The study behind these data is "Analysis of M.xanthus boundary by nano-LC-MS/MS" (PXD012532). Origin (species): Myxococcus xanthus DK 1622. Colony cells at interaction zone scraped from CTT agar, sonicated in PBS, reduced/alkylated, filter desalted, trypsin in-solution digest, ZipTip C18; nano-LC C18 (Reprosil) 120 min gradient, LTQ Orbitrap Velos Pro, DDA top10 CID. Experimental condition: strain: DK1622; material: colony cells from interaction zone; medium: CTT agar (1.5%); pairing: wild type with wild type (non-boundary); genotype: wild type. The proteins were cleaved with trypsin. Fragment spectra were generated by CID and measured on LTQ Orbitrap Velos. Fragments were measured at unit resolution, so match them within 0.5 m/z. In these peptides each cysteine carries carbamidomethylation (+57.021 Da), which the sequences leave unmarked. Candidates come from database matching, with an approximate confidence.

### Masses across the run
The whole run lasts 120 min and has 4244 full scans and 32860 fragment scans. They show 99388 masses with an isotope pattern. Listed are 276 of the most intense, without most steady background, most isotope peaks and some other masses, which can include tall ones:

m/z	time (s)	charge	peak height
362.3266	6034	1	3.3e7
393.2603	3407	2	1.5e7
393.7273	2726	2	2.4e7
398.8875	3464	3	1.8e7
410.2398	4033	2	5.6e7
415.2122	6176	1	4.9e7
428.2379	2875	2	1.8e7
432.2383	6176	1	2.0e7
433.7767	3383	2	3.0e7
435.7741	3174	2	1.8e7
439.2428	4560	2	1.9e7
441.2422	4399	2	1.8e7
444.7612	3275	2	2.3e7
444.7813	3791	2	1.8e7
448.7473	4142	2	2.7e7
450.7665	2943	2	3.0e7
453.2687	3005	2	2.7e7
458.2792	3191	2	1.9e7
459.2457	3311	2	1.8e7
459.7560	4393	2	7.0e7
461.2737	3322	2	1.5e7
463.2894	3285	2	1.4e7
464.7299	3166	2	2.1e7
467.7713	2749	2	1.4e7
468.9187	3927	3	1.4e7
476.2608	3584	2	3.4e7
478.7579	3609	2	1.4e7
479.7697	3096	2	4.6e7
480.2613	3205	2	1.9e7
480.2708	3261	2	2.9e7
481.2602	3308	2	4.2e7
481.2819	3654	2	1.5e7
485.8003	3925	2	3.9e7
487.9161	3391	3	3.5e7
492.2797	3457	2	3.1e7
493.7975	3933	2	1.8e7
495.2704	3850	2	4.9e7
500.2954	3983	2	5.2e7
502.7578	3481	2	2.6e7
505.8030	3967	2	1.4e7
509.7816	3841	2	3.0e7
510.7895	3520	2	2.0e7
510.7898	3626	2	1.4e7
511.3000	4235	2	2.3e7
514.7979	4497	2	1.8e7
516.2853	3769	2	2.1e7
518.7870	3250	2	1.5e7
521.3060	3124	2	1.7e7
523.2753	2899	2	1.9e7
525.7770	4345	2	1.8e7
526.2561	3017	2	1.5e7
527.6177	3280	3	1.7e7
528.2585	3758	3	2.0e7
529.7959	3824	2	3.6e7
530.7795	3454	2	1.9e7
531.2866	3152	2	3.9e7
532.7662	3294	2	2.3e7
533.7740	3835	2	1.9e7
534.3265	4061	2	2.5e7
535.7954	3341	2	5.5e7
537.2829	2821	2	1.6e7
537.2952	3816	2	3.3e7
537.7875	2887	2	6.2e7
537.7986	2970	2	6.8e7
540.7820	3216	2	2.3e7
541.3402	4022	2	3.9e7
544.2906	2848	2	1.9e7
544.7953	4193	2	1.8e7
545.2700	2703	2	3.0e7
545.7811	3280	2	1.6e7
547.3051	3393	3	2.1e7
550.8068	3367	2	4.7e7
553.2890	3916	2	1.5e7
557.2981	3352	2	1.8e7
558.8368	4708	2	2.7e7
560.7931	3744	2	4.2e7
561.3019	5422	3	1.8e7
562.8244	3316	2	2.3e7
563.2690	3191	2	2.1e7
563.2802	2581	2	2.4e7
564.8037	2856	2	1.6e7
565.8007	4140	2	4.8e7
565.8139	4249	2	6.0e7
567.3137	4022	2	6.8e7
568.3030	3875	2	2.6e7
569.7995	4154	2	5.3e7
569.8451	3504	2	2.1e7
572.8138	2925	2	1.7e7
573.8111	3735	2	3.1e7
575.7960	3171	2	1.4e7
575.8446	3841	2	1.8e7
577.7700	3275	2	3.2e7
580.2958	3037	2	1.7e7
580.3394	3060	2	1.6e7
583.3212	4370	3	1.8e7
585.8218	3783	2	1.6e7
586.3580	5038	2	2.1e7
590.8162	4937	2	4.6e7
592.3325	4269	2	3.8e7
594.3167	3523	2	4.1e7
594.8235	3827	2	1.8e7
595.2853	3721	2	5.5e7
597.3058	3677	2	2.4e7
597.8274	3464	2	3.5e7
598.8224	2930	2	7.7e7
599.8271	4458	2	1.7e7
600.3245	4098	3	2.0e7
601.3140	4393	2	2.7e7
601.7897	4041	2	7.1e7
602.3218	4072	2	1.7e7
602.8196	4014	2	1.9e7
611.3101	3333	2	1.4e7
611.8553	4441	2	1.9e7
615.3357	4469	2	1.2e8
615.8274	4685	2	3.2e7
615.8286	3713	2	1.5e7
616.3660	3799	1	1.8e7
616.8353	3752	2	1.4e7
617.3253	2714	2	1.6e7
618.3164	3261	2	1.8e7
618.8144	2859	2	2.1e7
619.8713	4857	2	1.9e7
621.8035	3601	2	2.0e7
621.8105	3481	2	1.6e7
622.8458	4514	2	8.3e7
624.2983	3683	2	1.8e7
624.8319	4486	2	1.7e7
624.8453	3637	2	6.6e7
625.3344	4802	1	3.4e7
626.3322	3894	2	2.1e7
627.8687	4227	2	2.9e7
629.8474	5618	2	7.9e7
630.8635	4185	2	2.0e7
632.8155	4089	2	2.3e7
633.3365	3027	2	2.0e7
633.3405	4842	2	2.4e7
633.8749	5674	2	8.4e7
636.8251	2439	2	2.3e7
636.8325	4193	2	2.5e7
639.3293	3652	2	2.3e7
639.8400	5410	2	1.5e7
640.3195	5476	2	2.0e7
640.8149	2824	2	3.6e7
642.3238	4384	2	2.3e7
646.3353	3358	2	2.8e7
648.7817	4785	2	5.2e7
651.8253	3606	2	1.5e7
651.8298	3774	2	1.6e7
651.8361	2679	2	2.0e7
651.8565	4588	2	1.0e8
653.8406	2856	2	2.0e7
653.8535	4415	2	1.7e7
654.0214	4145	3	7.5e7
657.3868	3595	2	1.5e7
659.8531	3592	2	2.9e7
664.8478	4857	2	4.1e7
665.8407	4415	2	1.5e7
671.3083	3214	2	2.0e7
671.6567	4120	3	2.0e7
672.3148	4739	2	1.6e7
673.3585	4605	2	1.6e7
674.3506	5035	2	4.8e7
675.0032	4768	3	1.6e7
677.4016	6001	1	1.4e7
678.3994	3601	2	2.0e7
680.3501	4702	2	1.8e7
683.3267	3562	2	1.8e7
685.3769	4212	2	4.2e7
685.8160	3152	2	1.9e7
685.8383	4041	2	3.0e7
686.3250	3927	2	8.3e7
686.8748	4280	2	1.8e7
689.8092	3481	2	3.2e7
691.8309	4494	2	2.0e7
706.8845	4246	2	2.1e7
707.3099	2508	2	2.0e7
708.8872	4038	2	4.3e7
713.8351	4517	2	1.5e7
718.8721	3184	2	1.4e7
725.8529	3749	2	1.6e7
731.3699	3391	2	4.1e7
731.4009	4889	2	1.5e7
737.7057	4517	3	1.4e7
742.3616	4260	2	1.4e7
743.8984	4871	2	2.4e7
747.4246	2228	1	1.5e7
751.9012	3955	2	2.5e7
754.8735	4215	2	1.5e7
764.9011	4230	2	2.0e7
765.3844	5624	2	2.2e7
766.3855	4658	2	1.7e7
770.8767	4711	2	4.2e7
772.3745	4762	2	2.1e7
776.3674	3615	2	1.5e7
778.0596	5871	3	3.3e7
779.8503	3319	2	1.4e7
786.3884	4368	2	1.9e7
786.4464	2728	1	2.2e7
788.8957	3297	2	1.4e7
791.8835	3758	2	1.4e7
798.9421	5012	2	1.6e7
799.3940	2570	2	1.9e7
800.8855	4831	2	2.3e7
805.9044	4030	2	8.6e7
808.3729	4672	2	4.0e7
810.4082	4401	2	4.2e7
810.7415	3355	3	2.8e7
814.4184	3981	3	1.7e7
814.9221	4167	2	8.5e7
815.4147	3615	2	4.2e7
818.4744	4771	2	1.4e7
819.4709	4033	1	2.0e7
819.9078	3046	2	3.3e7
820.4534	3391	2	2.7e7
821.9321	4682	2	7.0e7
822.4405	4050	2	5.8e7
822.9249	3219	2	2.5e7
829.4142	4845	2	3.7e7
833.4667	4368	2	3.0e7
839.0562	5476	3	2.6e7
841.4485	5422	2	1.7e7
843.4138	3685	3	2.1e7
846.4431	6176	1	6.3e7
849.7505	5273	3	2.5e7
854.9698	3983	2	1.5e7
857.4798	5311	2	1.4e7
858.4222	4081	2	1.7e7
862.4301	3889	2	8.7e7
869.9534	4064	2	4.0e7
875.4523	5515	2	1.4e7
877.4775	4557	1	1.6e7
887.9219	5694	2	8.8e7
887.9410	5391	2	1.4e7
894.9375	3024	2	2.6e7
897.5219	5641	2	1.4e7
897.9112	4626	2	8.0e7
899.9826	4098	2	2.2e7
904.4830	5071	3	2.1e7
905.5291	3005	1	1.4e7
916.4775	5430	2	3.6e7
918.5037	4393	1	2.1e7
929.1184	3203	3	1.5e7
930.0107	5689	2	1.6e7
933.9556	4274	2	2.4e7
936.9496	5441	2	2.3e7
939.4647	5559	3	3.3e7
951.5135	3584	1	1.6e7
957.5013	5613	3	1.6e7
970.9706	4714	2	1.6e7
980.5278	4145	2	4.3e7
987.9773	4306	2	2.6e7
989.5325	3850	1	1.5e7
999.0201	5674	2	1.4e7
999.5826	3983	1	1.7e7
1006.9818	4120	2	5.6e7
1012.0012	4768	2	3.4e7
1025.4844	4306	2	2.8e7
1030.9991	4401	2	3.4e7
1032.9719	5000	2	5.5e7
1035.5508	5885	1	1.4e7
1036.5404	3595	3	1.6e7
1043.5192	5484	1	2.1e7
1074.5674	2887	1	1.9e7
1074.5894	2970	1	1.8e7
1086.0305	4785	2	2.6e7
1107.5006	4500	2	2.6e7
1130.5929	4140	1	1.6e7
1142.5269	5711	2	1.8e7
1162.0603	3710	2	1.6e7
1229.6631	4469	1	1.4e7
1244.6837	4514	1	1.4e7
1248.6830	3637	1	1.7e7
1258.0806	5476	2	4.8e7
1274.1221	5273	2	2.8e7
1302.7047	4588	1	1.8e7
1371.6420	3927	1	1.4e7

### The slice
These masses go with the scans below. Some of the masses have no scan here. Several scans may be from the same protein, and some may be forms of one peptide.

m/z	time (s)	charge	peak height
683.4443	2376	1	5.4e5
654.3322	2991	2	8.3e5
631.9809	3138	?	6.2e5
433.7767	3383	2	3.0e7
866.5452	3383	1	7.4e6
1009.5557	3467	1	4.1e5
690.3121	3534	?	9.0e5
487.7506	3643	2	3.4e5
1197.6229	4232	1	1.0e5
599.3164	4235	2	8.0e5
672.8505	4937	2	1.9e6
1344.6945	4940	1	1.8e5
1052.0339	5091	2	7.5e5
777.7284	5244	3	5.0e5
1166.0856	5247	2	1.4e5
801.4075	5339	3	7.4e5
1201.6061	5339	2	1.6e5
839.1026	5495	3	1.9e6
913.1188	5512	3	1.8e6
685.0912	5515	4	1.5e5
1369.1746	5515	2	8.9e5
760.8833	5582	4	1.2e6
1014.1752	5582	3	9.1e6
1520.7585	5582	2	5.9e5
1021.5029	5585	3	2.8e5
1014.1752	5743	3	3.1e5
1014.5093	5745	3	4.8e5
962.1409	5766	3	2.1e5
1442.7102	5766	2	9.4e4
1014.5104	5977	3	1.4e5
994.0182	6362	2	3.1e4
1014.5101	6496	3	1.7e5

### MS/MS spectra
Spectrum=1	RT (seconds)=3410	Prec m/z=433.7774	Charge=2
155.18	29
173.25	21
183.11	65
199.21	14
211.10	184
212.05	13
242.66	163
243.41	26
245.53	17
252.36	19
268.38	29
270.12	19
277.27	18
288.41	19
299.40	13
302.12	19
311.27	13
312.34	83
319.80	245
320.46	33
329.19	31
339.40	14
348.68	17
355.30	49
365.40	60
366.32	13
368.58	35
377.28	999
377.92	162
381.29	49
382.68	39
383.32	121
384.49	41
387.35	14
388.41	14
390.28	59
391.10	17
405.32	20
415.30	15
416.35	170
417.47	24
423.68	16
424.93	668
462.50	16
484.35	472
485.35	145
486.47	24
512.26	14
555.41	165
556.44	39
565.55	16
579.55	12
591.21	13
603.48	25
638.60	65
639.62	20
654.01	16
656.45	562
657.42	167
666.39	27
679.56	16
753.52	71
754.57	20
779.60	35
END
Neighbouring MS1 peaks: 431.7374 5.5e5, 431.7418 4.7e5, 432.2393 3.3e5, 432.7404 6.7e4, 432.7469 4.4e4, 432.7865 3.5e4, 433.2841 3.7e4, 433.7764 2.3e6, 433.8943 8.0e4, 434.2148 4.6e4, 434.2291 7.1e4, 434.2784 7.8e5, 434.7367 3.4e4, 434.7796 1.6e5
Suggested sequence: LPTAPVLR
Estimated confidence: 99%
From: Transporter (MXAN_6976, Q1CWY2)
Labelled peaks:
377.28	y7 2+
424.93	p-H2O 2+
656.45	y6
484.35	y4
319.80	y6-H2O 2+
211.10	b2
657.42	y6 iso1
555.41	y5
242.66	y4 2+
485.35	y4 iso1
383.32	b4
312.34	b3
753.52	y7
183.11	a2
365.40	b4-H2O
355.30	a4
384.49	b4 iso1
556.44	y5 iso1
754.57	y7 iso1
366.32	b4-H2O iso1

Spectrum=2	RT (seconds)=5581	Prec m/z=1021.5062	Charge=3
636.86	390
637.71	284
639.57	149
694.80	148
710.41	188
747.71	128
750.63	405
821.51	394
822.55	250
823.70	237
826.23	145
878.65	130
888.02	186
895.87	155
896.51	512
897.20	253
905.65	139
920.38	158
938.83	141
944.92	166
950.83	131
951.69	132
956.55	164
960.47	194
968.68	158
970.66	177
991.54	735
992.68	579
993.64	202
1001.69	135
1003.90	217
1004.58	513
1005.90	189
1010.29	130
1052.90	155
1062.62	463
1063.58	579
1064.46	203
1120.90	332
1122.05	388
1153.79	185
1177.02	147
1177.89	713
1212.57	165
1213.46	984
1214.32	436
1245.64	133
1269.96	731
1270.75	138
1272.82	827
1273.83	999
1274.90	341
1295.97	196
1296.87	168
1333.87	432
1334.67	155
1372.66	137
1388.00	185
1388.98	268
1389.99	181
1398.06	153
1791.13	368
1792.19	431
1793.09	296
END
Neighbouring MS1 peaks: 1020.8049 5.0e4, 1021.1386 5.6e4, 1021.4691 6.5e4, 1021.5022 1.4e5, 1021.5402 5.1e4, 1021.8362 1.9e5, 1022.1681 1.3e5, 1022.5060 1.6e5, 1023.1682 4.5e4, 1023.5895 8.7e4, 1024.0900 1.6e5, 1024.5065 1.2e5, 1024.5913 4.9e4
Suggested sequence: GPDGAQLALDSQLGSGSVDPLAGLAYQHFR with a sodium ion in place of a proton (+21.982 Da); the site is not settled
Estimated confidence: 40%
From: Transporter (MXAN_6976, Q1CWY2), if the peptide is right
Labelled peaks:
1272.82	y11
991.54	y8
992.68	y8 iso1
1062.62	y9
1792.19	b19 iso1
750.63	y5
821.51	y6
636.86	y11 2+
1122.05	b24 2+
1791.13	b19
1120.90	y21 2+
822.55	y6 iso1
960.47	b10
710.41	b8
888.02	y17 2+
1388.00	y12
944.92	y18 2+ or b20 2+
1212.57	y23 2+
895.87	b19 2+
639.57	b7
694.80	y12 2+
1177.02	y22 2+
747.71	y21 3+

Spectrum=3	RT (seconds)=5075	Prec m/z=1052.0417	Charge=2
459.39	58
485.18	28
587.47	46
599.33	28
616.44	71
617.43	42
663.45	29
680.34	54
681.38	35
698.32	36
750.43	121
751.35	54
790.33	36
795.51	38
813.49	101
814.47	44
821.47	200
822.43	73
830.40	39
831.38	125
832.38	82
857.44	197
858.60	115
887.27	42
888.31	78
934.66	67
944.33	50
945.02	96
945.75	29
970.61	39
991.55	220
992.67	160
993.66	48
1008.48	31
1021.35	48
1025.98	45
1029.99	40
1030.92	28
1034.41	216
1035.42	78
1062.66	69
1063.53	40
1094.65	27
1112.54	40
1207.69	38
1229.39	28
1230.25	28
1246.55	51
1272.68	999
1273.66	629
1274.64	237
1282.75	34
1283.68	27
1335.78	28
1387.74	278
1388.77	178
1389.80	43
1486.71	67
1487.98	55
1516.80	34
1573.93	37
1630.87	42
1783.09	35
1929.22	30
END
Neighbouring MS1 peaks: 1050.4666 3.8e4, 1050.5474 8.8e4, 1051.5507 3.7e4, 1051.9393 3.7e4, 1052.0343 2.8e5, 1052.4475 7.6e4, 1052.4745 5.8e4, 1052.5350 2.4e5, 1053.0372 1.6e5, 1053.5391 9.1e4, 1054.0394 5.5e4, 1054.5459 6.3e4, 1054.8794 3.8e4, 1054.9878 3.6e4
Suggested sequence: SQLGSGSVDPLAGLAYQHFR
Estimated confidence: 99%
From: Transporter (MXAN_6976, Q1CWY2)
Labelled peaks:
1272.68	y11
1273.66	y11 iso1
1387.74	y12
991.55	y8
821.47	y6
1388.77	y12 iso1
992.67	y8 iso1
831.38	b9
750.43	y5
813.49	b9-H2O
832.38	b9 iso1
822.43	y6 iso1
1062.66	y9
1486.71	y13
934.66	y7
459.39	y3
751.35	y5 iso1
587.47	y4
1630.87	y15
1112.54	b12
1063.53	y9 iso1
1573.93	y14
698.32	b8-H2O
1516.80	b16
1282.75	b14
1008.48	y19 2+
599.33	b7-H2O
1335.78	b15-H2O
1283.68	b14 iso1
1094.65	b12-H2O

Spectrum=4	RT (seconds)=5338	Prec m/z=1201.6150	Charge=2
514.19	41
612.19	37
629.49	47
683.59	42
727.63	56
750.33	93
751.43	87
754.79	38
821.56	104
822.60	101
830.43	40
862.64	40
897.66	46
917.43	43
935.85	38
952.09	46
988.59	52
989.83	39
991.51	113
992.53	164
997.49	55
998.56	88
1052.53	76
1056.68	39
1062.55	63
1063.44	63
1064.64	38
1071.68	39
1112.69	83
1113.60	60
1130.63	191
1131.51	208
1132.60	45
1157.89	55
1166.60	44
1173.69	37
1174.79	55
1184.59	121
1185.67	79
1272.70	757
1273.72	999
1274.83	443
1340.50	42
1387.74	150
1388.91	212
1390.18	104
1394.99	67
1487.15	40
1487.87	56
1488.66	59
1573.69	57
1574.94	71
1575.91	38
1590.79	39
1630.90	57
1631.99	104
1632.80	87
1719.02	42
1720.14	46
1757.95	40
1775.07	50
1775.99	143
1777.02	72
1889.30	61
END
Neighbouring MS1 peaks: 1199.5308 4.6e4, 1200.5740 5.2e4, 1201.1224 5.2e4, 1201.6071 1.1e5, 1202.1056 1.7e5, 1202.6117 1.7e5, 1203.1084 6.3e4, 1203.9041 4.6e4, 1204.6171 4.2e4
Against scan 3, this peptide measures about 299.15 Da heavier. Recurring here: that scan's y5, y6, y8, y9, y11, y12, y14 and y15. Moved by the same mass: scan 3's b9 to 1130.63 (b12 here).
Suggested sequence: ALDSQLGSGSVDPLAGLAYQHFR
Estimated confidence: 90%
From: Transporter (MXAN_6976, Q1CWY2)
Labelled peaks:
1272.70	y11
1130.63	b12
1387.74	y12
991.51	y8
821.56	y6
750.33	y5
998.56	b11-NH3
1062.55	y9
1630.90	y15
1573.69	y14
997.49	b11-H2O
917.43	y7-NH3
1757.95	y17-NH3

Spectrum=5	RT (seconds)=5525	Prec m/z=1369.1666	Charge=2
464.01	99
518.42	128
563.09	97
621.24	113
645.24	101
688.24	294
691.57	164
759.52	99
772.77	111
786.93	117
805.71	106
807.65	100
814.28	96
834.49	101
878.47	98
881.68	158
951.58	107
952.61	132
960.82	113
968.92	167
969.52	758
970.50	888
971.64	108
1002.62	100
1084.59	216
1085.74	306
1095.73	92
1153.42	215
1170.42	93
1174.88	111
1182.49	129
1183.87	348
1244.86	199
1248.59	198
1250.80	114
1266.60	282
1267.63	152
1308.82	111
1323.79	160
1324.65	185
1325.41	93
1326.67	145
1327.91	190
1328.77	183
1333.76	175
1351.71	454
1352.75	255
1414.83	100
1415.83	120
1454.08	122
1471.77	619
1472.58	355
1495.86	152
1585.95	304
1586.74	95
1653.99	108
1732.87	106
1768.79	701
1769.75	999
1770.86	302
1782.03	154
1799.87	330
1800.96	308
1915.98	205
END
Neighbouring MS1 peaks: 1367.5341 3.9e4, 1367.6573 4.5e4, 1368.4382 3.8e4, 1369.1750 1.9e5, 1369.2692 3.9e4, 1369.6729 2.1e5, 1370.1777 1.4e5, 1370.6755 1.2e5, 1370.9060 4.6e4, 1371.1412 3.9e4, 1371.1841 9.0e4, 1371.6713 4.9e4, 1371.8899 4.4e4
Suggested sequence: GPDGAQLALDSQLGSGSVDPLAGLAYQH
Estimated confidence: 90%
From: Transporter (MXAN_6976, Q1CWY2)
Labelled peaks:
969.52	y9
1768.79	b19
1471.77	y15
1472.58	y15 iso1
1183.87	y11
1799.87	y18
1800.96	y18 iso1
688.24	y6
1266.60	b13
1084.59	y10
1153.42	b12
1248.59	b13-H2O
1323.79	b14
1267.63	b13 iso1
518.42	y4
621.24	b7-H2O
1653.99	b18
951.58	y9-H2O
1414.83	y14
759.52	y7

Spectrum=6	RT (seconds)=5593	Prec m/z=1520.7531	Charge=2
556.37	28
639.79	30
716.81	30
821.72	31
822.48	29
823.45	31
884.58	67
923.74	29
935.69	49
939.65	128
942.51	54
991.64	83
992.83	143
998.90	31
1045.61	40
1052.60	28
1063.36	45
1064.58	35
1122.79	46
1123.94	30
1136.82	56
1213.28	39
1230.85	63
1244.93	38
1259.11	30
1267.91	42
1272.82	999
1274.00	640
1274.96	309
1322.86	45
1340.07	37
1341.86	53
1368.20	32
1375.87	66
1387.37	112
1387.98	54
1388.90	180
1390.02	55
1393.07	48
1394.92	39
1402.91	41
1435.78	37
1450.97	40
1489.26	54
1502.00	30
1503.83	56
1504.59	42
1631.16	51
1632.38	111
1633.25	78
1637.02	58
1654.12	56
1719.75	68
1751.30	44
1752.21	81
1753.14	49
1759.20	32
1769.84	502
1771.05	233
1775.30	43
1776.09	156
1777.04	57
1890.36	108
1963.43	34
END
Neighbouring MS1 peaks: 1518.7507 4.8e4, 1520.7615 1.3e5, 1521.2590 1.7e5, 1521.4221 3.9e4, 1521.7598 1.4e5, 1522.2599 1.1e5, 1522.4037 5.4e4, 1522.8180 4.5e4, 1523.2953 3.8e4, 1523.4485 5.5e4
Compared with scan 5, the neutral mass is about 303.17 Da heavier. Shifted by that mass: scan 5's y6 to 991.64 (y8 here), y9 to 1272.82 (y11 here), y10 to 1387.98 (y12 here).
Suggested sequence: GPDGAQLALDSQLGSGSVDPLAGLAYQHFR
Estimated confidence: 90%
From: Transporter (MXAN_6976, Q1CWY2)
Labelled peaks:
1272.82	y11
1274.00	y11 iso1
991.64	y8
1637.02	b18-NH3
1136.82	b12-NH3
1387.98	y12
1045.61	y9-NH3
823.45	b9

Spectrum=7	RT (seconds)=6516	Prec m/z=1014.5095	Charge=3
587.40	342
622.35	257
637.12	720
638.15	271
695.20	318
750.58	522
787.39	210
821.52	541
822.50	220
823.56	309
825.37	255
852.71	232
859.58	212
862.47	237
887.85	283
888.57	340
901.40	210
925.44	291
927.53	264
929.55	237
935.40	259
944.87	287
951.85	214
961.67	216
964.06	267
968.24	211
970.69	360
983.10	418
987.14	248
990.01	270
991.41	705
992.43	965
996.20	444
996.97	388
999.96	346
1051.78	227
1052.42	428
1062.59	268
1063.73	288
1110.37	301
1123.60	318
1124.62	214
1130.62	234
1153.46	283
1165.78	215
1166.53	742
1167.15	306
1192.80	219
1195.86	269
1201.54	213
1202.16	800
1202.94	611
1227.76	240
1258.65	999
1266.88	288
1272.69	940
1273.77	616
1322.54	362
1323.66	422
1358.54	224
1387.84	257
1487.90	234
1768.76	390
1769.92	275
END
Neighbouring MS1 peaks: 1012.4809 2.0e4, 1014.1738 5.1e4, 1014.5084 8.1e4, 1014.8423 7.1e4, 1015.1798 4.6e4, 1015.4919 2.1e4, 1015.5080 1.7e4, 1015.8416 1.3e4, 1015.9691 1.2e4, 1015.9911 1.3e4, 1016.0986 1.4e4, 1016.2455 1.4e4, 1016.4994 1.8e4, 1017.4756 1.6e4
Suggested sequence: GPDGAQLALDSQ[Deamidated]LGSGSVDPLAGLAYQHFR
Estimated confidence: 30%
Other candidates: GPDGAQLALDSQLGSGSVDPLAGLAYQHFR isolated at M+1 20%; GPDGAQLALDSQLGSGSVDPLAGLAYQ[Deamidated]HFR 15%
From: Transporter (MXAN_6976, Q1CWY2), if the peptide is right
Labelled peaks for the first candidate:
1258.65	y24 2+
1272.69	y11
1202.16	y23 2+
1166.53	y22 2+
637.12	y11 2+
991.41	y8
1273.77	y11 iso1
821.52	y6
750.58	y5
1052.42	y20 2+
1322.54	y25 2+
587.40	y4
823.56	b9
1110.37	y21 2+
944.87	y18 2+
887.85	y17 2+
1062.59	y9
622.35	b7-NH3
1387.84	y12
1358.54	y26 2+
822.50	y6 iso1
859.58	y16 2+

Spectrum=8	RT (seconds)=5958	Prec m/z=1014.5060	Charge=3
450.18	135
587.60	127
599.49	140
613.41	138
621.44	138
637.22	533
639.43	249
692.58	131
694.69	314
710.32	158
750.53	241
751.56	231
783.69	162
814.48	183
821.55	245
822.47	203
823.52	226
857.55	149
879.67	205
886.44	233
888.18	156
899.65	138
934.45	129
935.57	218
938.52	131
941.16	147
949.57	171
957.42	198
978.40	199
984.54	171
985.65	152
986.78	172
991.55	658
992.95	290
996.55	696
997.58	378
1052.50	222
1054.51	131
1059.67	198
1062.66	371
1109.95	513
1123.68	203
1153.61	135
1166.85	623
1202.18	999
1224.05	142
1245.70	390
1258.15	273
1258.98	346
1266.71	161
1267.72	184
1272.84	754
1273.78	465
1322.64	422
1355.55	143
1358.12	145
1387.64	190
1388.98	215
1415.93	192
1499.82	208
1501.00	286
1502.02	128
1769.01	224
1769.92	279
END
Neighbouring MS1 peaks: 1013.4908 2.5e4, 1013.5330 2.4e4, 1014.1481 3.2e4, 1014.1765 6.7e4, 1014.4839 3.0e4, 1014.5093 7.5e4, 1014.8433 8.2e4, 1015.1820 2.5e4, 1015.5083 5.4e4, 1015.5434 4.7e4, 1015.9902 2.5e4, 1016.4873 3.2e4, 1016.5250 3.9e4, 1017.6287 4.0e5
Compared with scan 6, the neutral mass is about 1.00 Da heavier. The peaks in common include scan 6's b9, y8 and y11.
Suggested sequence: GPDGAQLALDSQ[Deamidated]LGSGSVDPLAGLAYQHFR
Estimated confidence: 55%
From: Transporter (MXAN_6976, Q1CWY2), if the peptide is right
Labelled peaks:
1202.18	y23 2+
1272.84	y11
991.55	y8
1166.85	y22 2+
637.22	y11 2+
1109.95	y21 2+
1273.78	y11 iso1
1322.64	y25 2+
1062.66	y9
1258.98	y24 2+
694.69	y12 2+
1769.92	b19
639.43	b7
821.55	y6
750.53	y5
823.52	b9
1052.50	y20 2+
935.57	y18-H2O 2+
1267.72	b13
710.32	b8
888.18	y17 2+
621.44	b7-H2O
938.52	b10
1054.51	b23 2+

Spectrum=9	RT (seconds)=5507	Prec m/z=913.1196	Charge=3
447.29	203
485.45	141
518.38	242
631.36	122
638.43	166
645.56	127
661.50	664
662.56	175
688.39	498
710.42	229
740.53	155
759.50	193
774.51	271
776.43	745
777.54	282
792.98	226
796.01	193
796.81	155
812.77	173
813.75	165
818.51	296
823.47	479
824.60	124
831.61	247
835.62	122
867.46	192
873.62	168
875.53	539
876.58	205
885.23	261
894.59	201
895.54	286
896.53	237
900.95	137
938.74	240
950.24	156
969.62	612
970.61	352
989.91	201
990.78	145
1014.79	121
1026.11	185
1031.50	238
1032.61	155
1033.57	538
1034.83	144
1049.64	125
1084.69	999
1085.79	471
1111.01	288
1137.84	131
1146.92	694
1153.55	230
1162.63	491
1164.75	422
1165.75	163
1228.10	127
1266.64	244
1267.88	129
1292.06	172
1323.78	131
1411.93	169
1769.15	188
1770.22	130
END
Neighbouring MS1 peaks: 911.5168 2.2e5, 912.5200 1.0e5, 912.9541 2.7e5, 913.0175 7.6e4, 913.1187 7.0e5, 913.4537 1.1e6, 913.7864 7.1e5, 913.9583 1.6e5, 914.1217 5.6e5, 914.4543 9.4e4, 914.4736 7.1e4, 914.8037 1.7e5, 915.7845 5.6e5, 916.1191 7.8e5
Same neutral mass as scan 5, at another charge and at about the same time. Recurring here: that scan's b12, b13, b14, y4, y6, y7, y9 and y10.
Suggested sequence: GPDGAQLALDSQLGSGSVDPLAGLAYQH
Estimated confidence: 99%
From: Transporter (MXAN_6976, Q1CWY2)
Labelled peaks:
1084.69	y10
969.62	y9
688.39	y6
823.47	b9
1085.79	y10 iso1
970.61	y9 iso1
818.51	b18-H2O 2+
1111.01	b24 2+
885.23	b19 2+
1266.64	b13
518.38	y4
938.74	b10
1153.55	b12
710.42	b8
792.98	y16 2+
447.29	y3
759.50	y7
1292.06	b27 2+ or y26 2+
485.45	y9 2+
900.95	y18 2+
1323.78	b14
1228.10	b26 2+
824.60	b9 iso1
631.36	y5
1014.79	y20 2+

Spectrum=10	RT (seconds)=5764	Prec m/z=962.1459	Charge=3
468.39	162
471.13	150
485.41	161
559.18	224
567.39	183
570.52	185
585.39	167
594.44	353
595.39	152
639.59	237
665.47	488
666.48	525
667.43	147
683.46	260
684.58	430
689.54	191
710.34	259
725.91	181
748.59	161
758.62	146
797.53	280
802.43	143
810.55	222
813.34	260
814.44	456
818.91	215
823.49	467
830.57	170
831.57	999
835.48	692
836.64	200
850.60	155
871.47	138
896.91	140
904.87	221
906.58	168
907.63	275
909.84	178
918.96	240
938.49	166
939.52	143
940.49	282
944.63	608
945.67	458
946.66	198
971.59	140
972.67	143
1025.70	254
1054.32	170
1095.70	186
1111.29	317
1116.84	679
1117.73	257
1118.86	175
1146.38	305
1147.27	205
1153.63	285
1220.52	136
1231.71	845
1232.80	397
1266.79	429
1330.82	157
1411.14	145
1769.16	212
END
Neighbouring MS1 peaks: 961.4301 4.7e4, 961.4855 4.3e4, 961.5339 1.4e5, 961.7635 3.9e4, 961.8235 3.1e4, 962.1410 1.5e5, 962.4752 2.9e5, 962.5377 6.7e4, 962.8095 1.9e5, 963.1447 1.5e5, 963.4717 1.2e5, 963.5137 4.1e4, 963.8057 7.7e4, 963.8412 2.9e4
Relative to scan 9, this peptide measures about 147.08 Da heavier. The peaks in common include scan 9's b8, b9, b10, b12 and b13. Moved by the same mass: that scan's y3 to 594.44 (y4 here), y4 to 665.47 (y5 here), y6 to 835.48 (y7 here), y7 to 906.58 (y8 here), y9 to 1116.84 (y10 here).
Suggested sequence: GPDGAQLALDSQLGSGSVDPLAGLAYQHF
Estimated confidence: 99%
From: Transporter (MXAN_6976, Q1CWY2)
Labelled peaks:
1231.71	y11
835.48	y7
1116.84	y10
665.47	y5
823.49	b9
1266.79	b13
1232.80	y11 iso1
594.44	y4
1146.38	b25 2+
1153.63	b12
710.34	b8
1117.73	y10 iso1
1025.70	b11 or b22 2+
639.59	b7
559.18	y10 2+
836.64	y7 iso1
1054.32	b23 2+
906.58	y8
938.49	b10
1330.82	y12
595.39	y4 iso1

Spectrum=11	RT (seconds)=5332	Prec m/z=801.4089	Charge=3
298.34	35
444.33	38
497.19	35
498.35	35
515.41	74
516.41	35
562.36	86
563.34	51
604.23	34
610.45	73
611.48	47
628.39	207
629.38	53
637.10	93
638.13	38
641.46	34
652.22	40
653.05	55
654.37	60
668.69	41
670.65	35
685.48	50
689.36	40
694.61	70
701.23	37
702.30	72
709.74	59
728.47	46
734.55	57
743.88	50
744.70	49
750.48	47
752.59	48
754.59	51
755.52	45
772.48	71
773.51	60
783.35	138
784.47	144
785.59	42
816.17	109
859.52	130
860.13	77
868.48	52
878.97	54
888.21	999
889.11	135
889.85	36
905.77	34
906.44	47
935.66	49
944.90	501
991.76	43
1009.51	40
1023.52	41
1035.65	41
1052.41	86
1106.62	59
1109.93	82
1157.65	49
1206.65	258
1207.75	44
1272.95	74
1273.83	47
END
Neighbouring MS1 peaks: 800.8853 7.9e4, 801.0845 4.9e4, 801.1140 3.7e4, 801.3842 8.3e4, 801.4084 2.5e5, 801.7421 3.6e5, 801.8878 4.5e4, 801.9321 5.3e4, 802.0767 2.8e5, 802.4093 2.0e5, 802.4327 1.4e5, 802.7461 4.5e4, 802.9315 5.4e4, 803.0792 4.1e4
Same neutral mass as scan 4, in a different charge state and at about the same time. The peaks in common include that scan's y5, y8 and y11.
Suggested sequence: ALDSQLGSGSVDPLAGLAYQHFR
Estimated confidence: 99%
From: Transporter (MXAN_6976, Q1CWY2)
Labelled peaks:
888.21	y17 2+
944.90	y18 2+
628.39	b6
859.52	y16 2+
816.17	y15 2+
637.10	y11 2+
1052.41	y20 2+
1109.93	y21 2+
515.41	b5
1272.95	y11
610.45	b6-H2O
772.48	b8
694.61	y12 2+
629.38	b6 iso1
685.48	b7
1273.83	y11 iso1
750.48	y5
991.76	y8
498.35	b5-NH3

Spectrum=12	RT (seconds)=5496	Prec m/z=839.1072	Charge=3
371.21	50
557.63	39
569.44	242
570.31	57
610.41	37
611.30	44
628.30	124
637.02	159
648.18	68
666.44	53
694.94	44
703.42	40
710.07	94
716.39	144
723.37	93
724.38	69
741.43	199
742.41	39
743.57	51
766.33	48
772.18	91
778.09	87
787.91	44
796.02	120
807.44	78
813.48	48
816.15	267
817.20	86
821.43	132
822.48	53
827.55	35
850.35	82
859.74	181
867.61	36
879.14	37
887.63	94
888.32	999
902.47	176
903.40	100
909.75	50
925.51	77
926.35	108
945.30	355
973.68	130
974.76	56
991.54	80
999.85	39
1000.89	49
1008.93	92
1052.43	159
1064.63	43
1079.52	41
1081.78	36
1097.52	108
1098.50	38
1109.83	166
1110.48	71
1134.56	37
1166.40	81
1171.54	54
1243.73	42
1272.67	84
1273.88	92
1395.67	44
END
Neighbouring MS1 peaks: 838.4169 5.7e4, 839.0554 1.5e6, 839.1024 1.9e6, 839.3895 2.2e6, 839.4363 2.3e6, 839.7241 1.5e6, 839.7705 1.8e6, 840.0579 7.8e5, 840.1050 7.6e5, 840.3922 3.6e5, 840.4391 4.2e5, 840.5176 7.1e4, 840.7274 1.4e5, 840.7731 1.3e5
Against scan 4, the neutral mass is about 113.08 Da heavier. Shared peaks include scan 4's y6, y8 and y11. Moved by the same mass: scan 4's b12 to 1243.73 (b13 here).
Suggested sequence: LALDSQLGSGSVDPLAGLAYQHFR
Estimated confidence: 99%
From: Transporter (MXAN_6976, Q1CWY2)
Labelled peaks:
888.32	y17 2+
816.15	y15 2+
569.44	y4-H2O
741.43	b7
859.74	y16 2+
1109.83	y21 2+
1052.43	y20 2+
637.02	y11 2+
821.43	y6
628.30	b6
1097.52	b22 2+
723.37	b7-H2O
1008.93	y19 2+
778.09	y22 3+
1272.67	y11
1166.40	y22 2+
991.54	y8
925.51	b10-NH3
822.48	y6 iso1
611.30	b6-NH3
1243.73	b13
742.41	b7 iso1
610.41	b6-H2O
867.61	b9-H2O

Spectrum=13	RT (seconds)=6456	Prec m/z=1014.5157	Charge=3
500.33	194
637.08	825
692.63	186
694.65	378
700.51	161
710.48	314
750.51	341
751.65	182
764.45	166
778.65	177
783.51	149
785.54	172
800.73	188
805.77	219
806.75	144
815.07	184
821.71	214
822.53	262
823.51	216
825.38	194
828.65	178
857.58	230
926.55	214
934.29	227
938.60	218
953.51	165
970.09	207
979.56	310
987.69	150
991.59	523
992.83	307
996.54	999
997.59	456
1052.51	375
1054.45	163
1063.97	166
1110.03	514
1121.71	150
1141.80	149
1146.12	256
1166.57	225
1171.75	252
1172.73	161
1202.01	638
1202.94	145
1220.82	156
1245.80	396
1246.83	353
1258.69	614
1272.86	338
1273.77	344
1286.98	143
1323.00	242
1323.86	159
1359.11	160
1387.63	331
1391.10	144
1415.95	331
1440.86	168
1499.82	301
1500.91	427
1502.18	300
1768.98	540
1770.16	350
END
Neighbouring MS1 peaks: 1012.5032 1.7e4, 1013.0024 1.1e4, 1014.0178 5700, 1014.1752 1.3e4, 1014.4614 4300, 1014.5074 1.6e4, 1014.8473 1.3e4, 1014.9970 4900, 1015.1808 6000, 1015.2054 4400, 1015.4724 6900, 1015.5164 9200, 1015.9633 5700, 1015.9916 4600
Relative to scan 9, the neutral mass is about 304.19 Da heavier. Shared peaks include scan 9's b8 and b10. Shifted by that mass, divided by the ion's charge: that scan's y9 2+ to 637.08 (y11 2+ here), y20 2+ to 1166.57 (y22 2+ here).
Suggested sequence: GPDGAQLALDSQ[Deamidated]LGSGSVDPLAGLAYQHFR
Estimated confidence: 65%
Other candidates: GPDGAQLALDSQLGSGSVDPLAGLAYQ[Deamidated]HFR 5%
The doubt is over which residue is modified.
From: Transporter (MXAN_6976, Q1CWY2), if the peptide is right
Labelled peaks for the first candidate:
637.08	y11 2+
1202.01	y23 2+
1258.69	y24 2+
991.59	y8
1110.03	y21 2+
694.65	y12 2+
1052.51	y20 2+
750.51	y5
1272.86	y11
710.48	b8
1323.00	y25 2+
934.29	b20 2+
1166.57	y22 2+
938.60	b10
751.65	y5 iso1
778.65	b17 2+

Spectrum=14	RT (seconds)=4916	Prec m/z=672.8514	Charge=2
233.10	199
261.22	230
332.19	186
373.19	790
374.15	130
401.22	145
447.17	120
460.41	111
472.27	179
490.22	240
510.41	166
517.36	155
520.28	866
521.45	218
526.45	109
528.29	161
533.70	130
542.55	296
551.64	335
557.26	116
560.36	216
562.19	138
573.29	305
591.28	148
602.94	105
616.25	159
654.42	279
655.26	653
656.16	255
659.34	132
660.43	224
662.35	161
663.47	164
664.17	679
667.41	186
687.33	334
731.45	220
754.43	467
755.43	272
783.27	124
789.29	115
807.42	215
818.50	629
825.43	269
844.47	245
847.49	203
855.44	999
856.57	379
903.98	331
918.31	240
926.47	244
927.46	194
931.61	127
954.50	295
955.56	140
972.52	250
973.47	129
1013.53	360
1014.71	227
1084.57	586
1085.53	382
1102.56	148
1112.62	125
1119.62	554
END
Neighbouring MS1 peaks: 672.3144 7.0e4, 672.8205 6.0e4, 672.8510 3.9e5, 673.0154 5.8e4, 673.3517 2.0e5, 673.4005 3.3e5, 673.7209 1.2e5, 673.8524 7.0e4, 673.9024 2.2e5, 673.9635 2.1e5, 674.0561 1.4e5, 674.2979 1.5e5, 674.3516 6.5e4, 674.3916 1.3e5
Suggested sequence: FLASATSFFPTR
Estimated confidence: 99%
From: Transporter (MXAN_6976, Q1CWY2)
Labelled peaks:
855.44	y7
520.28	y4
373.19	y3
664.17	p-H2O 2+
1084.57	y10
754.43	y6
1085.53	y10 iso1
856.57	y7 iso1
1013.53	y9
573.29	b6-H2O
954.50	b9-H2O
755.43	y6 iso1
825.43	b8
972.52	b9
926.47	y8
490.22	b5
261.22	b2
1014.71	y9 iso1
660.43	b7-H2O
521.45	y4 iso1
807.42	b8-H2O
233.10	a2
667.41	y5
332.19	b3
472.27	b5-H2O
591.28	b6
401.22	b4-H2O
955.56	b9-H2O iso1
374.15	y3 iso1
973.47	b9 iso1

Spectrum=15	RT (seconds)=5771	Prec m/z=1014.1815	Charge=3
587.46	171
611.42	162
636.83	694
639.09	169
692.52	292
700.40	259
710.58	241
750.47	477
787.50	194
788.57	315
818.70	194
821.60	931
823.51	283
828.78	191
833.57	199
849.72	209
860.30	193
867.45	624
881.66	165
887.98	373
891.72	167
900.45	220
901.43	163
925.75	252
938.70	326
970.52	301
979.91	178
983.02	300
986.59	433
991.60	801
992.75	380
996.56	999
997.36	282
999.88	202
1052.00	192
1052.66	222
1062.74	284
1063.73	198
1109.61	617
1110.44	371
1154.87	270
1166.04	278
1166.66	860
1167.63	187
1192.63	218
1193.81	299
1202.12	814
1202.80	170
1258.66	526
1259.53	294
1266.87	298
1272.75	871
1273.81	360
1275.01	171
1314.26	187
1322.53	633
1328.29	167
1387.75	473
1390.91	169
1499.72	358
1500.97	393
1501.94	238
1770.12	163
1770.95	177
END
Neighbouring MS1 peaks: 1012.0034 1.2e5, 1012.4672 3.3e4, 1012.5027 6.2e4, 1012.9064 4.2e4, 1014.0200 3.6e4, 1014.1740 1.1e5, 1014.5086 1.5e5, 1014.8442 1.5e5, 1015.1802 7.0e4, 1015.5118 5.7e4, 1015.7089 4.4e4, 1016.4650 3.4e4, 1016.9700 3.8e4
Same neutral mass as scan 6, at another charge, but 3 min later. Shared peaks include scan 6's b9, y8, y11 and y12.
Suggested sequence: GPDGAQLALDSQLGSGSVDPLAGLAYQHFR
Estimated confidence: 90%
From: Transporter (MXAN_6976, Q1CWY2)
Labelled peaks:
821.60	y6
1272.75	y11
991.60	y8
1322.53	y25 2+
1109.61	y21 2+
750.47	y5
1387.75	y12
992.75	y8 iso1
887.98	y17 2+
1273.81	y11 iso1
692.52	b8-H2O
1062.74	y9
823.51	b9
1166.04	y22 2+
1063.73	y9 iso1
818.70	b18-H2O 2+
787.50	y14 2+
1052.00	y20 2+
587.46	y4
611.42	a7

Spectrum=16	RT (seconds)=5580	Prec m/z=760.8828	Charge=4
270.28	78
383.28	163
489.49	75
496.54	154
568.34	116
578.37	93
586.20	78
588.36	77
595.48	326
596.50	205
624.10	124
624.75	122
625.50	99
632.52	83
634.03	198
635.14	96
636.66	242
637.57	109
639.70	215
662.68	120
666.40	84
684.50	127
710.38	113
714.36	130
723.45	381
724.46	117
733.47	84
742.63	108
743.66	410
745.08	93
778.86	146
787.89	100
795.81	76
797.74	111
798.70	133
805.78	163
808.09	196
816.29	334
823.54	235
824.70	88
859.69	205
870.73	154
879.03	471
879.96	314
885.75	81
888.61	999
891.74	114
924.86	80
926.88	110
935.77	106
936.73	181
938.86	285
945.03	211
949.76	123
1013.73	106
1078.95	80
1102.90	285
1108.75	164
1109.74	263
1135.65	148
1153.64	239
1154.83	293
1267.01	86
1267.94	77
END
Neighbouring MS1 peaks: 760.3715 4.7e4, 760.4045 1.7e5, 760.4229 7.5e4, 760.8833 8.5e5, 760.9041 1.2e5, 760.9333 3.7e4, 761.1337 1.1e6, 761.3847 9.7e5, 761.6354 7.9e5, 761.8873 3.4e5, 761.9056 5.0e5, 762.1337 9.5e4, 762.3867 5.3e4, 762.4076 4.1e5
Same neutral mass as scan 15, in a different charge state, but 3 min earlier. The peaks in common include that scan's b9, y14 2+ and y21 2+.
Suggested sequence: GPDGAQLALDSQLGSGSVDPLAGLAYQHFR
Estimated confidence: 90%
From: Transporter (MXAN_6976, Q1CWY2)
Labelled peaks:
816.29	y15 2+
1109.74	y21 2+
1153.64	b12
823.54	b9
639.70	b7
859.69	y16 2+
496.54	y8 2+
1135.65	b12-H2O
710.38	b8
787.89	y14 2+
824.70	b9 iso1
1267.01	b13
733.47	y5-NH3
924.86	b20-H2O 2+ or y27 3+
270.28	b3
588.36	y10 2+
1267.94	b13 iso1

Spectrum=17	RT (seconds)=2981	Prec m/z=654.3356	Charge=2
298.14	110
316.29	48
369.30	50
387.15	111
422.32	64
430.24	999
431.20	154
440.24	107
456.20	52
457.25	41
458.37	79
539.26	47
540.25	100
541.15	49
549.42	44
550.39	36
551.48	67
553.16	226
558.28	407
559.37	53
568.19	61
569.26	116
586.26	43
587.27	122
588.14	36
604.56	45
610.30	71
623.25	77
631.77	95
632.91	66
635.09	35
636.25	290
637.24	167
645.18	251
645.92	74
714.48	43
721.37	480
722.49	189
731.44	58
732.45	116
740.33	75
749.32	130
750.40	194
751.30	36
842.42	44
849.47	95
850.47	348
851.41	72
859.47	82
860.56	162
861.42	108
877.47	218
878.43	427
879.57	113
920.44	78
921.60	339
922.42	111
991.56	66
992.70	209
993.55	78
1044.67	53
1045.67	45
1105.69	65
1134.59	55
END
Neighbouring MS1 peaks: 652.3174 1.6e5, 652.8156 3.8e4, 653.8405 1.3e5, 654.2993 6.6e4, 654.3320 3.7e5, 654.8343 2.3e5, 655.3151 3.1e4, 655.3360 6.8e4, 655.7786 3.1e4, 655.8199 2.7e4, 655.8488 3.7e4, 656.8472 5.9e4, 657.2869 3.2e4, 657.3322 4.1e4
Suggested sequence: TTLAAQ[Deamidated]YQPSAR
Estimated confidence: 80%
Other candidates: TTLAAQYQ[Deamidated]PSAR 10%; TTLAAQYQPSAR isolated at M+1 5%
From: Transporter (MXAN_6976, Q1CWY2)
Labelled peaks for the first candidate:
430.24	y4
721.37	y6
878.43	b8
558.28	y5
850.47	y7
921.60	y8
645.18	p-H2O 2+
750.40	b7
722.49	y6 iso1
431.20	y4 iso1
587.27	b6
732.45	b7-H2O
569.26	b6-H2O
879.57	b8 iso1
387.15	b4
922.42	y8 iso1
298.14	b3-H2O
440.24	b5-H2O
540.25	y5-H2O
458.37	b5
851.41	y7 iso1
369.30	b4-H2O
541.15	y5-H2O iso1
316.29	b3
588.14	b6 iso1
751.30	b7 iso1

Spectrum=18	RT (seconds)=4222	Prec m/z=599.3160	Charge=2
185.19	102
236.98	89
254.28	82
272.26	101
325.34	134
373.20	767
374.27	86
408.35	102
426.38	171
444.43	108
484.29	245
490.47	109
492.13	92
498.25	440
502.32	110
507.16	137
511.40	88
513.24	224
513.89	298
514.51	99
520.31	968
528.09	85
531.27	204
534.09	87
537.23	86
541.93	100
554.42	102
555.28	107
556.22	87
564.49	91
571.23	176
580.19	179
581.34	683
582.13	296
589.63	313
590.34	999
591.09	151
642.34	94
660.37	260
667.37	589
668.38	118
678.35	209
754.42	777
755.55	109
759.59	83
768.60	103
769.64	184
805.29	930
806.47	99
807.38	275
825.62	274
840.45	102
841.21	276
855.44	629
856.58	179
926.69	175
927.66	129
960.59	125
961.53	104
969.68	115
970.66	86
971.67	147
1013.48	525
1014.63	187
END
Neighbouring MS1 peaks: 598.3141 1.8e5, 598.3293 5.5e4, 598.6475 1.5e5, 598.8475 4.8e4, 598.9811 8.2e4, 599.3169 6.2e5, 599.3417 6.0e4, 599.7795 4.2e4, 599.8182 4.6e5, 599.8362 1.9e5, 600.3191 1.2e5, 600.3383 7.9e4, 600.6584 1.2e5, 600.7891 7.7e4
Compared with scan 14, the neutral mass is about 147.07 Da lighter. The peaks in common include scan 14's y3, y4, y5, y6, y7 and y9. Shifted by that mass: scan 14's b3 to 185.19 (b2 here), b8 to 678.35 (b7 here).
Suggested sequence: LASATSFFPTR
Estimated confidence: 99%
From: Transporter (MXAN_6976, Q1CWY2)
Labelled peaks:
590.34	p-H2O 2+
520.31	y4
754.42	y6
373.20	y3
855.44	y7
667.37	y5
1013.48	y9
807.38	b8-H2O
660.37	b7-H2O
513.24	b6-H2O
678.35	b7
531.27	b6
1014.63	y9 iso1
856.58	y7 iso1
668.38	y5 iso1
502.32	y4-H2O
755.55	y6 iso1
185.19	b2
272.26	b3
374.27	y3 iso1

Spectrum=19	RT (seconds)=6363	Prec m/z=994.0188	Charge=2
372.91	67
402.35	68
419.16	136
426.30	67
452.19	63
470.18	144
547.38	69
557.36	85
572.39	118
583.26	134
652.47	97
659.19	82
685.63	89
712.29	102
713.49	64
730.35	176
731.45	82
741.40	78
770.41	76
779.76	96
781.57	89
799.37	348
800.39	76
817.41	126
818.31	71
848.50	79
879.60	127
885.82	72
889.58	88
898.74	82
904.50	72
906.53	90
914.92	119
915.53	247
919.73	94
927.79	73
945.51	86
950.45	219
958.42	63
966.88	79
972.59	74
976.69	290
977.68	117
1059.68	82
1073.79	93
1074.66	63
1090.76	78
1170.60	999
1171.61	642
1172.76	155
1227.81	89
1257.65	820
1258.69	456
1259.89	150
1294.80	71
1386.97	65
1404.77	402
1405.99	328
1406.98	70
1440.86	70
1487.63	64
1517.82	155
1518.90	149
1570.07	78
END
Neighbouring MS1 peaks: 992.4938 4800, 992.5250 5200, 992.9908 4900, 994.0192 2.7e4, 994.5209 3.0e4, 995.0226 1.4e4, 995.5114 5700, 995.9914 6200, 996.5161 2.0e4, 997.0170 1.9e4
Suggested sequence: ASPDVIFSPGMDVVVAAGVR
Estimated confidence: 99%
From: Transporter (MXAN_6976, Q1CWY2)
Labelled peaks:
1170.60	y12
1257.65	y13
1171.61	y12 iso1
1258.69	y13 iso1
1404.77	y14
799.37	b8-H2O
730.35	b7
1517.82	y15
1518.90	y15 iso1
470.18	b5
583.26	b6
817.41	b8
914.92	y18 2+
572.39	y6
712.29	b7-H2O
731.45	b7 iso1
770.41	y8
800.39	b8-H2O iso1
818.31	b8 iso1
402.35	y4
958.42	y19 2+
452.19	b5-H2O

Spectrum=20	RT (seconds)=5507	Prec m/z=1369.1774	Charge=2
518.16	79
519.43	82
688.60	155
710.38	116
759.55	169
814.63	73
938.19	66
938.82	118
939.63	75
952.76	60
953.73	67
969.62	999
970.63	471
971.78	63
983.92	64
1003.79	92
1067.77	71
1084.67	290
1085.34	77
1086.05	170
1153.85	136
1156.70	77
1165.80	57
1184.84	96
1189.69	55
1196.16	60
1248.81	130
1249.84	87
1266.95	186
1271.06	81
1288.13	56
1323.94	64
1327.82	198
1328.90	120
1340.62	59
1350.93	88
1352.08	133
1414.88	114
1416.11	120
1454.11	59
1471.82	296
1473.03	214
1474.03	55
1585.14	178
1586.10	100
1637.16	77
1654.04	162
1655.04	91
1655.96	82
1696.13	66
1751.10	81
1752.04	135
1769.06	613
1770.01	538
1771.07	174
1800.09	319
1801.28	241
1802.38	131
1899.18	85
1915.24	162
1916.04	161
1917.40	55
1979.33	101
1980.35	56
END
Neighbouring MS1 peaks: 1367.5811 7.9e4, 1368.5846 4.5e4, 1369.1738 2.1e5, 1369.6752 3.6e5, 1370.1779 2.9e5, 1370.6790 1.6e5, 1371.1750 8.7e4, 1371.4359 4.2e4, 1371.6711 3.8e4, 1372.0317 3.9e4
The same neutral mass as scan 9, in a different charge state and at about the same time. Recurring here: scan 9's b10, b12, b13, b14, y6, y7, y9 and y10.
Suggested sequence: GPDGAQLALDSQLGSGSVDPLAGLAYQH
Estimated confidence: 99%
From: Transporter (MXAN_6976, Q1CWY2)
Labelled peaks:
969.62	y9
1769.06	b19
1770.01	b19 iso1
970.63	y9 iso1
1800.09	y18
1471.82	y15
1084.67	y10
1801.28	y18 iso1
1327.82	y13
1266.95	b13
1585.14	y16
759.55	y7
1654.04	b18
1915.24	y19
688.60	y6
1153.85	b12
1752.04	b19-NH3
1248.81	b13-H2O
1328.90	y13 iso1
938.82	b10
710.38	b8
1414.88	y14
1979.33	b21
1586.10	y16 iso1
1655.04	b18 iso1
1751.10	b19-H2O
1271.06	y12
1637.16	b18-NH3
939.63	b10 iso1
1067.77	y10-NH3
1696.13	y17-NH3
1323.94	b14
952.76	y9-NH3
1454.11	y15-H2O
1165.80	y11-H2O
1980.35	b21 iso1

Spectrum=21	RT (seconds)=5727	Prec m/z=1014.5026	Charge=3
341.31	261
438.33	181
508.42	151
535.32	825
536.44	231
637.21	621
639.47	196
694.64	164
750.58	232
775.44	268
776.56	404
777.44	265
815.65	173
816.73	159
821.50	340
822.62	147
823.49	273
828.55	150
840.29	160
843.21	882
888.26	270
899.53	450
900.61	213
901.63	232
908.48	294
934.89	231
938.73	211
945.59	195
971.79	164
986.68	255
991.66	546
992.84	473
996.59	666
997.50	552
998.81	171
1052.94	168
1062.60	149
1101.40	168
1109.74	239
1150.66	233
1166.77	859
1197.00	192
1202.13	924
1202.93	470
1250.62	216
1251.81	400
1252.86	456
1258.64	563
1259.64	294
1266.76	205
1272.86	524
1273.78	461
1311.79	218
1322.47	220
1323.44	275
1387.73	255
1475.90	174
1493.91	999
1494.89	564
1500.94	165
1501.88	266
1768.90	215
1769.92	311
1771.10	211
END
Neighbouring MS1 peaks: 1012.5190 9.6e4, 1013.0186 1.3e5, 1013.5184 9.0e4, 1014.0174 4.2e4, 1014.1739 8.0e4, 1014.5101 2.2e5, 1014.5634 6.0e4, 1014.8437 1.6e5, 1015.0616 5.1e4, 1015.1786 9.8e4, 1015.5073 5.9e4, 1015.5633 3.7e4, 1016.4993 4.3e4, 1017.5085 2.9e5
Against scan 15, the neutral mass is about 0.96 Da heavier. Recurring here: that scan's b9, y5, y6, y8, y9, y11, y12 and y17 2+.
Suggested sequence: GPDGAQLALDSQ[Deamidated]LGSGSVDPLAGLAYQHFR
Estimated confidence: 60%
Other candidates: GPDGAQLALDSQLGSGSVDPLAGLAYQ[Deamidated]HFR 5%
The doubt is over which residue is modified.
From: Transporter (MXAN_6976, Q1CWY2), if the peptide is right
Labelled peaks for the first candidate:
1202.13	y23 2+
1166.77	y22 2+
637.21	y11 2+
1258.64	y24 2+
991.66	y8
1272.86	y11
1273.78	y11 iso1
821.50	y6
1769.92	b19
823.49	b9
888.26	y17 2+
1387.73	y12
750.58	y5
1771.10	b19 iso1
639.47	b7
1052.94	y20 2+
694.64	y12 2+
1062.60	y9
822.62	y6 iso1

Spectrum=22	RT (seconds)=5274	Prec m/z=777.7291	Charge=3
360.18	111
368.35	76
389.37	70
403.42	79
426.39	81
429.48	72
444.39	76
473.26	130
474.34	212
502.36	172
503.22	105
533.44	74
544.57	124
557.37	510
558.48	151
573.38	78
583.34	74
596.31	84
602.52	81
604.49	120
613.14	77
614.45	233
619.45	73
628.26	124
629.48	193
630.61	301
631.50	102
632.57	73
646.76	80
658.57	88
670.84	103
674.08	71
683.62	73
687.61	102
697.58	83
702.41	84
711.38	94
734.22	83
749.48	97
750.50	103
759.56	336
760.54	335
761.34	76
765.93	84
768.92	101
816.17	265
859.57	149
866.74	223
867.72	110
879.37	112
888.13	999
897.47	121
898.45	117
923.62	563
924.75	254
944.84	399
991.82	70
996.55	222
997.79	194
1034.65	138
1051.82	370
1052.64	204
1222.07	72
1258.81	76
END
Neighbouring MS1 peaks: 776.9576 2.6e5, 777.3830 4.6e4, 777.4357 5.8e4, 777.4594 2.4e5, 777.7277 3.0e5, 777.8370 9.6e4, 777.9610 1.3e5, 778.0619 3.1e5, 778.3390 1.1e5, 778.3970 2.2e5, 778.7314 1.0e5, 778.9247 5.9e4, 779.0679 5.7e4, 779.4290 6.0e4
Compared with scan 11, this peptide measures about 71.04 Da lighter. Shared peaks include scan 11's y5, y8, y15 2+, y16 2+, y17 2+ and y18 2+. Moved by the same mass: scan 11's b5 to 444.39 (b4 here), b6 to 557.37 (b5 here), b7 to 614.45 (b6 here).
Suggested sequence: LDSQLGSGSVDPLAGLAYQHFR
Estimated confidence: 85%
From: Transporter (MXAN_6976, Q1CWY2)
Labelled peaks:
888.13	y17 2+
557.37	b5
944.84	y18 2+
1051.82	y20 2+
816.17	y15 2+
614.45	b6
996.55	b20-H2O 2+
558.48	b5 iso1
859.57	y16 2+
544.57	y15 3+
670.84	b14 2+
750.50	y5
596.31	b6-H2O
426.39	b4-H2O
444.39	b4
991.82	y8

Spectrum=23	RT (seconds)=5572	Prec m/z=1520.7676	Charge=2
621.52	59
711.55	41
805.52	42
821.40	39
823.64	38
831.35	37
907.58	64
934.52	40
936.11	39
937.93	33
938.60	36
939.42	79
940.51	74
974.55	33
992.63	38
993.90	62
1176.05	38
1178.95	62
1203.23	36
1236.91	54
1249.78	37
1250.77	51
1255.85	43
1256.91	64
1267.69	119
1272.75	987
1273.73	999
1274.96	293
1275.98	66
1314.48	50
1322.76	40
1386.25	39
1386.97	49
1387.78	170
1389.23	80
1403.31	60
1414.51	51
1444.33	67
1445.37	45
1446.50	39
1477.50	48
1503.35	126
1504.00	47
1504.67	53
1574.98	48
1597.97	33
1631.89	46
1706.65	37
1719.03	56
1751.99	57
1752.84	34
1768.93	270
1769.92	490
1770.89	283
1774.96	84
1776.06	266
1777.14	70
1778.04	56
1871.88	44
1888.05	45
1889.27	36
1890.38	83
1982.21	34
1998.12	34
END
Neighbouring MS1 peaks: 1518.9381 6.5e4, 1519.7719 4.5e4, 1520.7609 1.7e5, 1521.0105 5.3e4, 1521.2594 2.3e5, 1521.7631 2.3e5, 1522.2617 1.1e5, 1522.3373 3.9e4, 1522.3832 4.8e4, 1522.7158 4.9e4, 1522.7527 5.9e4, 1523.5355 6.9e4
Same neutral mass as scan 15, at another charge, but 3 min earlier. The peaks in common include that scan's b9, y6, y11 and y12.
Suggested sequence: GPDGAQLALDSQLGSGSVDPLAGLAYQHFR
Estimated confidence: 90%
From: Transporter (MXAN_6976, Q1CWY2)
Labelled peaks:
1272.75	y11
1768.93	b19
1387.78	y12
1774.96	y17
621.52	b7-H2O
1751.99	b19-NH3
1888.05	y18
1255.85	y11-NH3
805.52	b9-H2O
934.52	y7
1386.25	y27 2+
821.40	y6
823.64	b9
938.60	b10
1752.84	b19-NH3 iso1
1998.12	y19-H2O
974.55	y8-NH3

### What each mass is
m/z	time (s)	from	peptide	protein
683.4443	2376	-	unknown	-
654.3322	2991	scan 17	TTLAAQ[Deamidated]YQPSAR (modification uncertain)	Transporter (Q1CWY2)
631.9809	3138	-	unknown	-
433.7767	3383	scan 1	LPTAPVLR	Transporter (Q1CWY2)
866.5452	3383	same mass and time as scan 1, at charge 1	LPTAPVLR	Transporter (Q1CWY2)
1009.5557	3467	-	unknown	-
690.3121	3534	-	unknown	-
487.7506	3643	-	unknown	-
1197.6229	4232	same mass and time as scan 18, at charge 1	LASATSFFPTR	Transporter (Q1CWY2)
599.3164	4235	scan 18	LASATSFFPTR	Transporter (Q1CWY2)
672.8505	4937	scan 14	FLASATSFFPTR	Transporter (Q1CWY2)
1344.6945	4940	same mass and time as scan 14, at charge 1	FLASATSFFPTR	Transporter (Q1CWY2)
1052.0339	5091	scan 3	SQLGSGSVDPLAGLAYQHFR	Transporter (Q1CWY2)
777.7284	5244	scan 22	LDSQLGSGSVDPLAGLAYQHFR	Transporter (Q1CWY2)
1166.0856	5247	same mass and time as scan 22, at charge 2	LDSQLGSGSVDPLAGLAYQHFR	Transporter (Q1CWY2)
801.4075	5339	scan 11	ALDSQLGSGSVDPLAGLAYQHFR	Transporter (Q1CWY2)
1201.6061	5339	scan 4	ALDSQLGSGSVDPLAGLAYQHFR	Transporter (Q1CWY2)
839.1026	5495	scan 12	LALDSQLGSGSVDPLAGLAYQHFR	Transporter (Q1CWY2)
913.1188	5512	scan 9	GPDGAQLALDSQLGSGSVDPLAGLAYQH	Transporter (Q1CWY2)
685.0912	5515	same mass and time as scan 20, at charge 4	GPDGAQLALDSQLGSGSVDPLAGLAYQH	Transporter (Q1CWY2)
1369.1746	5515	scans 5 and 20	GPDGAQLALDSQLGSGSVDPLAGLAYQH	Transporter (Q1CWY2)
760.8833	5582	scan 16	GPDGAQLALDSQLGSGSVDPLAGLAYQHFR	Transporter (Q1CWY2)
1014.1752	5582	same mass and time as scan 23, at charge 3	GPDGAQLALDSQLGSGSVDPLAGLAYQHFR	Transporter (Q1CWY2)
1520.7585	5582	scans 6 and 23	GPDGAQLALDSQLGSGSVDPLAGLAYQHFR	Transporter (Q1CWY2)
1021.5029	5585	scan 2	GPDGAQLALDSQLGSGSVDPLAGLAYQHFR, carrying a sodium ion in place of a proton (+21.982 Da) at an undetermined site (only a guess)	Transporter (Q1CWY2), if the peptide is right
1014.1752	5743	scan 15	GPDGAQLALDSQLGSGSVDPLAGLAYQHFR	Transporter (Q1CWY2)
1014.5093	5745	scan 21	GPDGAQLALDSQ[Deamidated]LGSGSVDPLAGLAYQHFR (uncertain)	Transporter (Q1CWY2), if the peptide is right
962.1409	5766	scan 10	GPDGAQLALDSQLGSGSVDPLAGLAYQHF	Transporter (Q1CWY2)
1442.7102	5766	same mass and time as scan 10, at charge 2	GPDGAQLALDSQLGSGSVDPLAGLAYQHF	Transporter (Q1CWY2)
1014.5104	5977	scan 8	GPDGAQLALDSQ[Deamidated]LGSGSVDPLAGLAYQHFR (uncertain)	Transporter (Q1CWY2), if the peptide is right
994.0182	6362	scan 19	ASPDVIFSPGMDVVVAAGVR	Transporter (Q1CWY2)
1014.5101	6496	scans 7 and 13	GPDGAQLALDSQ[Deamidated]LGSGSVDPLAGLAYQHFR (uncertain)	Transporter (Q1CWY2), if the peptide is right

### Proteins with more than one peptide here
- Scans 1, 3, 4, 5, 6, 9, 10, 11, 12, 14, 15, 16, 17, 18, 19, 20, 22 and 23: 12 peptides of Transporter (MXAN_6976, Q1CWY2). These scans cover residues 110-147, 152-163, 176-187 and 227-246 of its 271 residues. Scans 2, 7, 8, 13 and 21 may belong here too.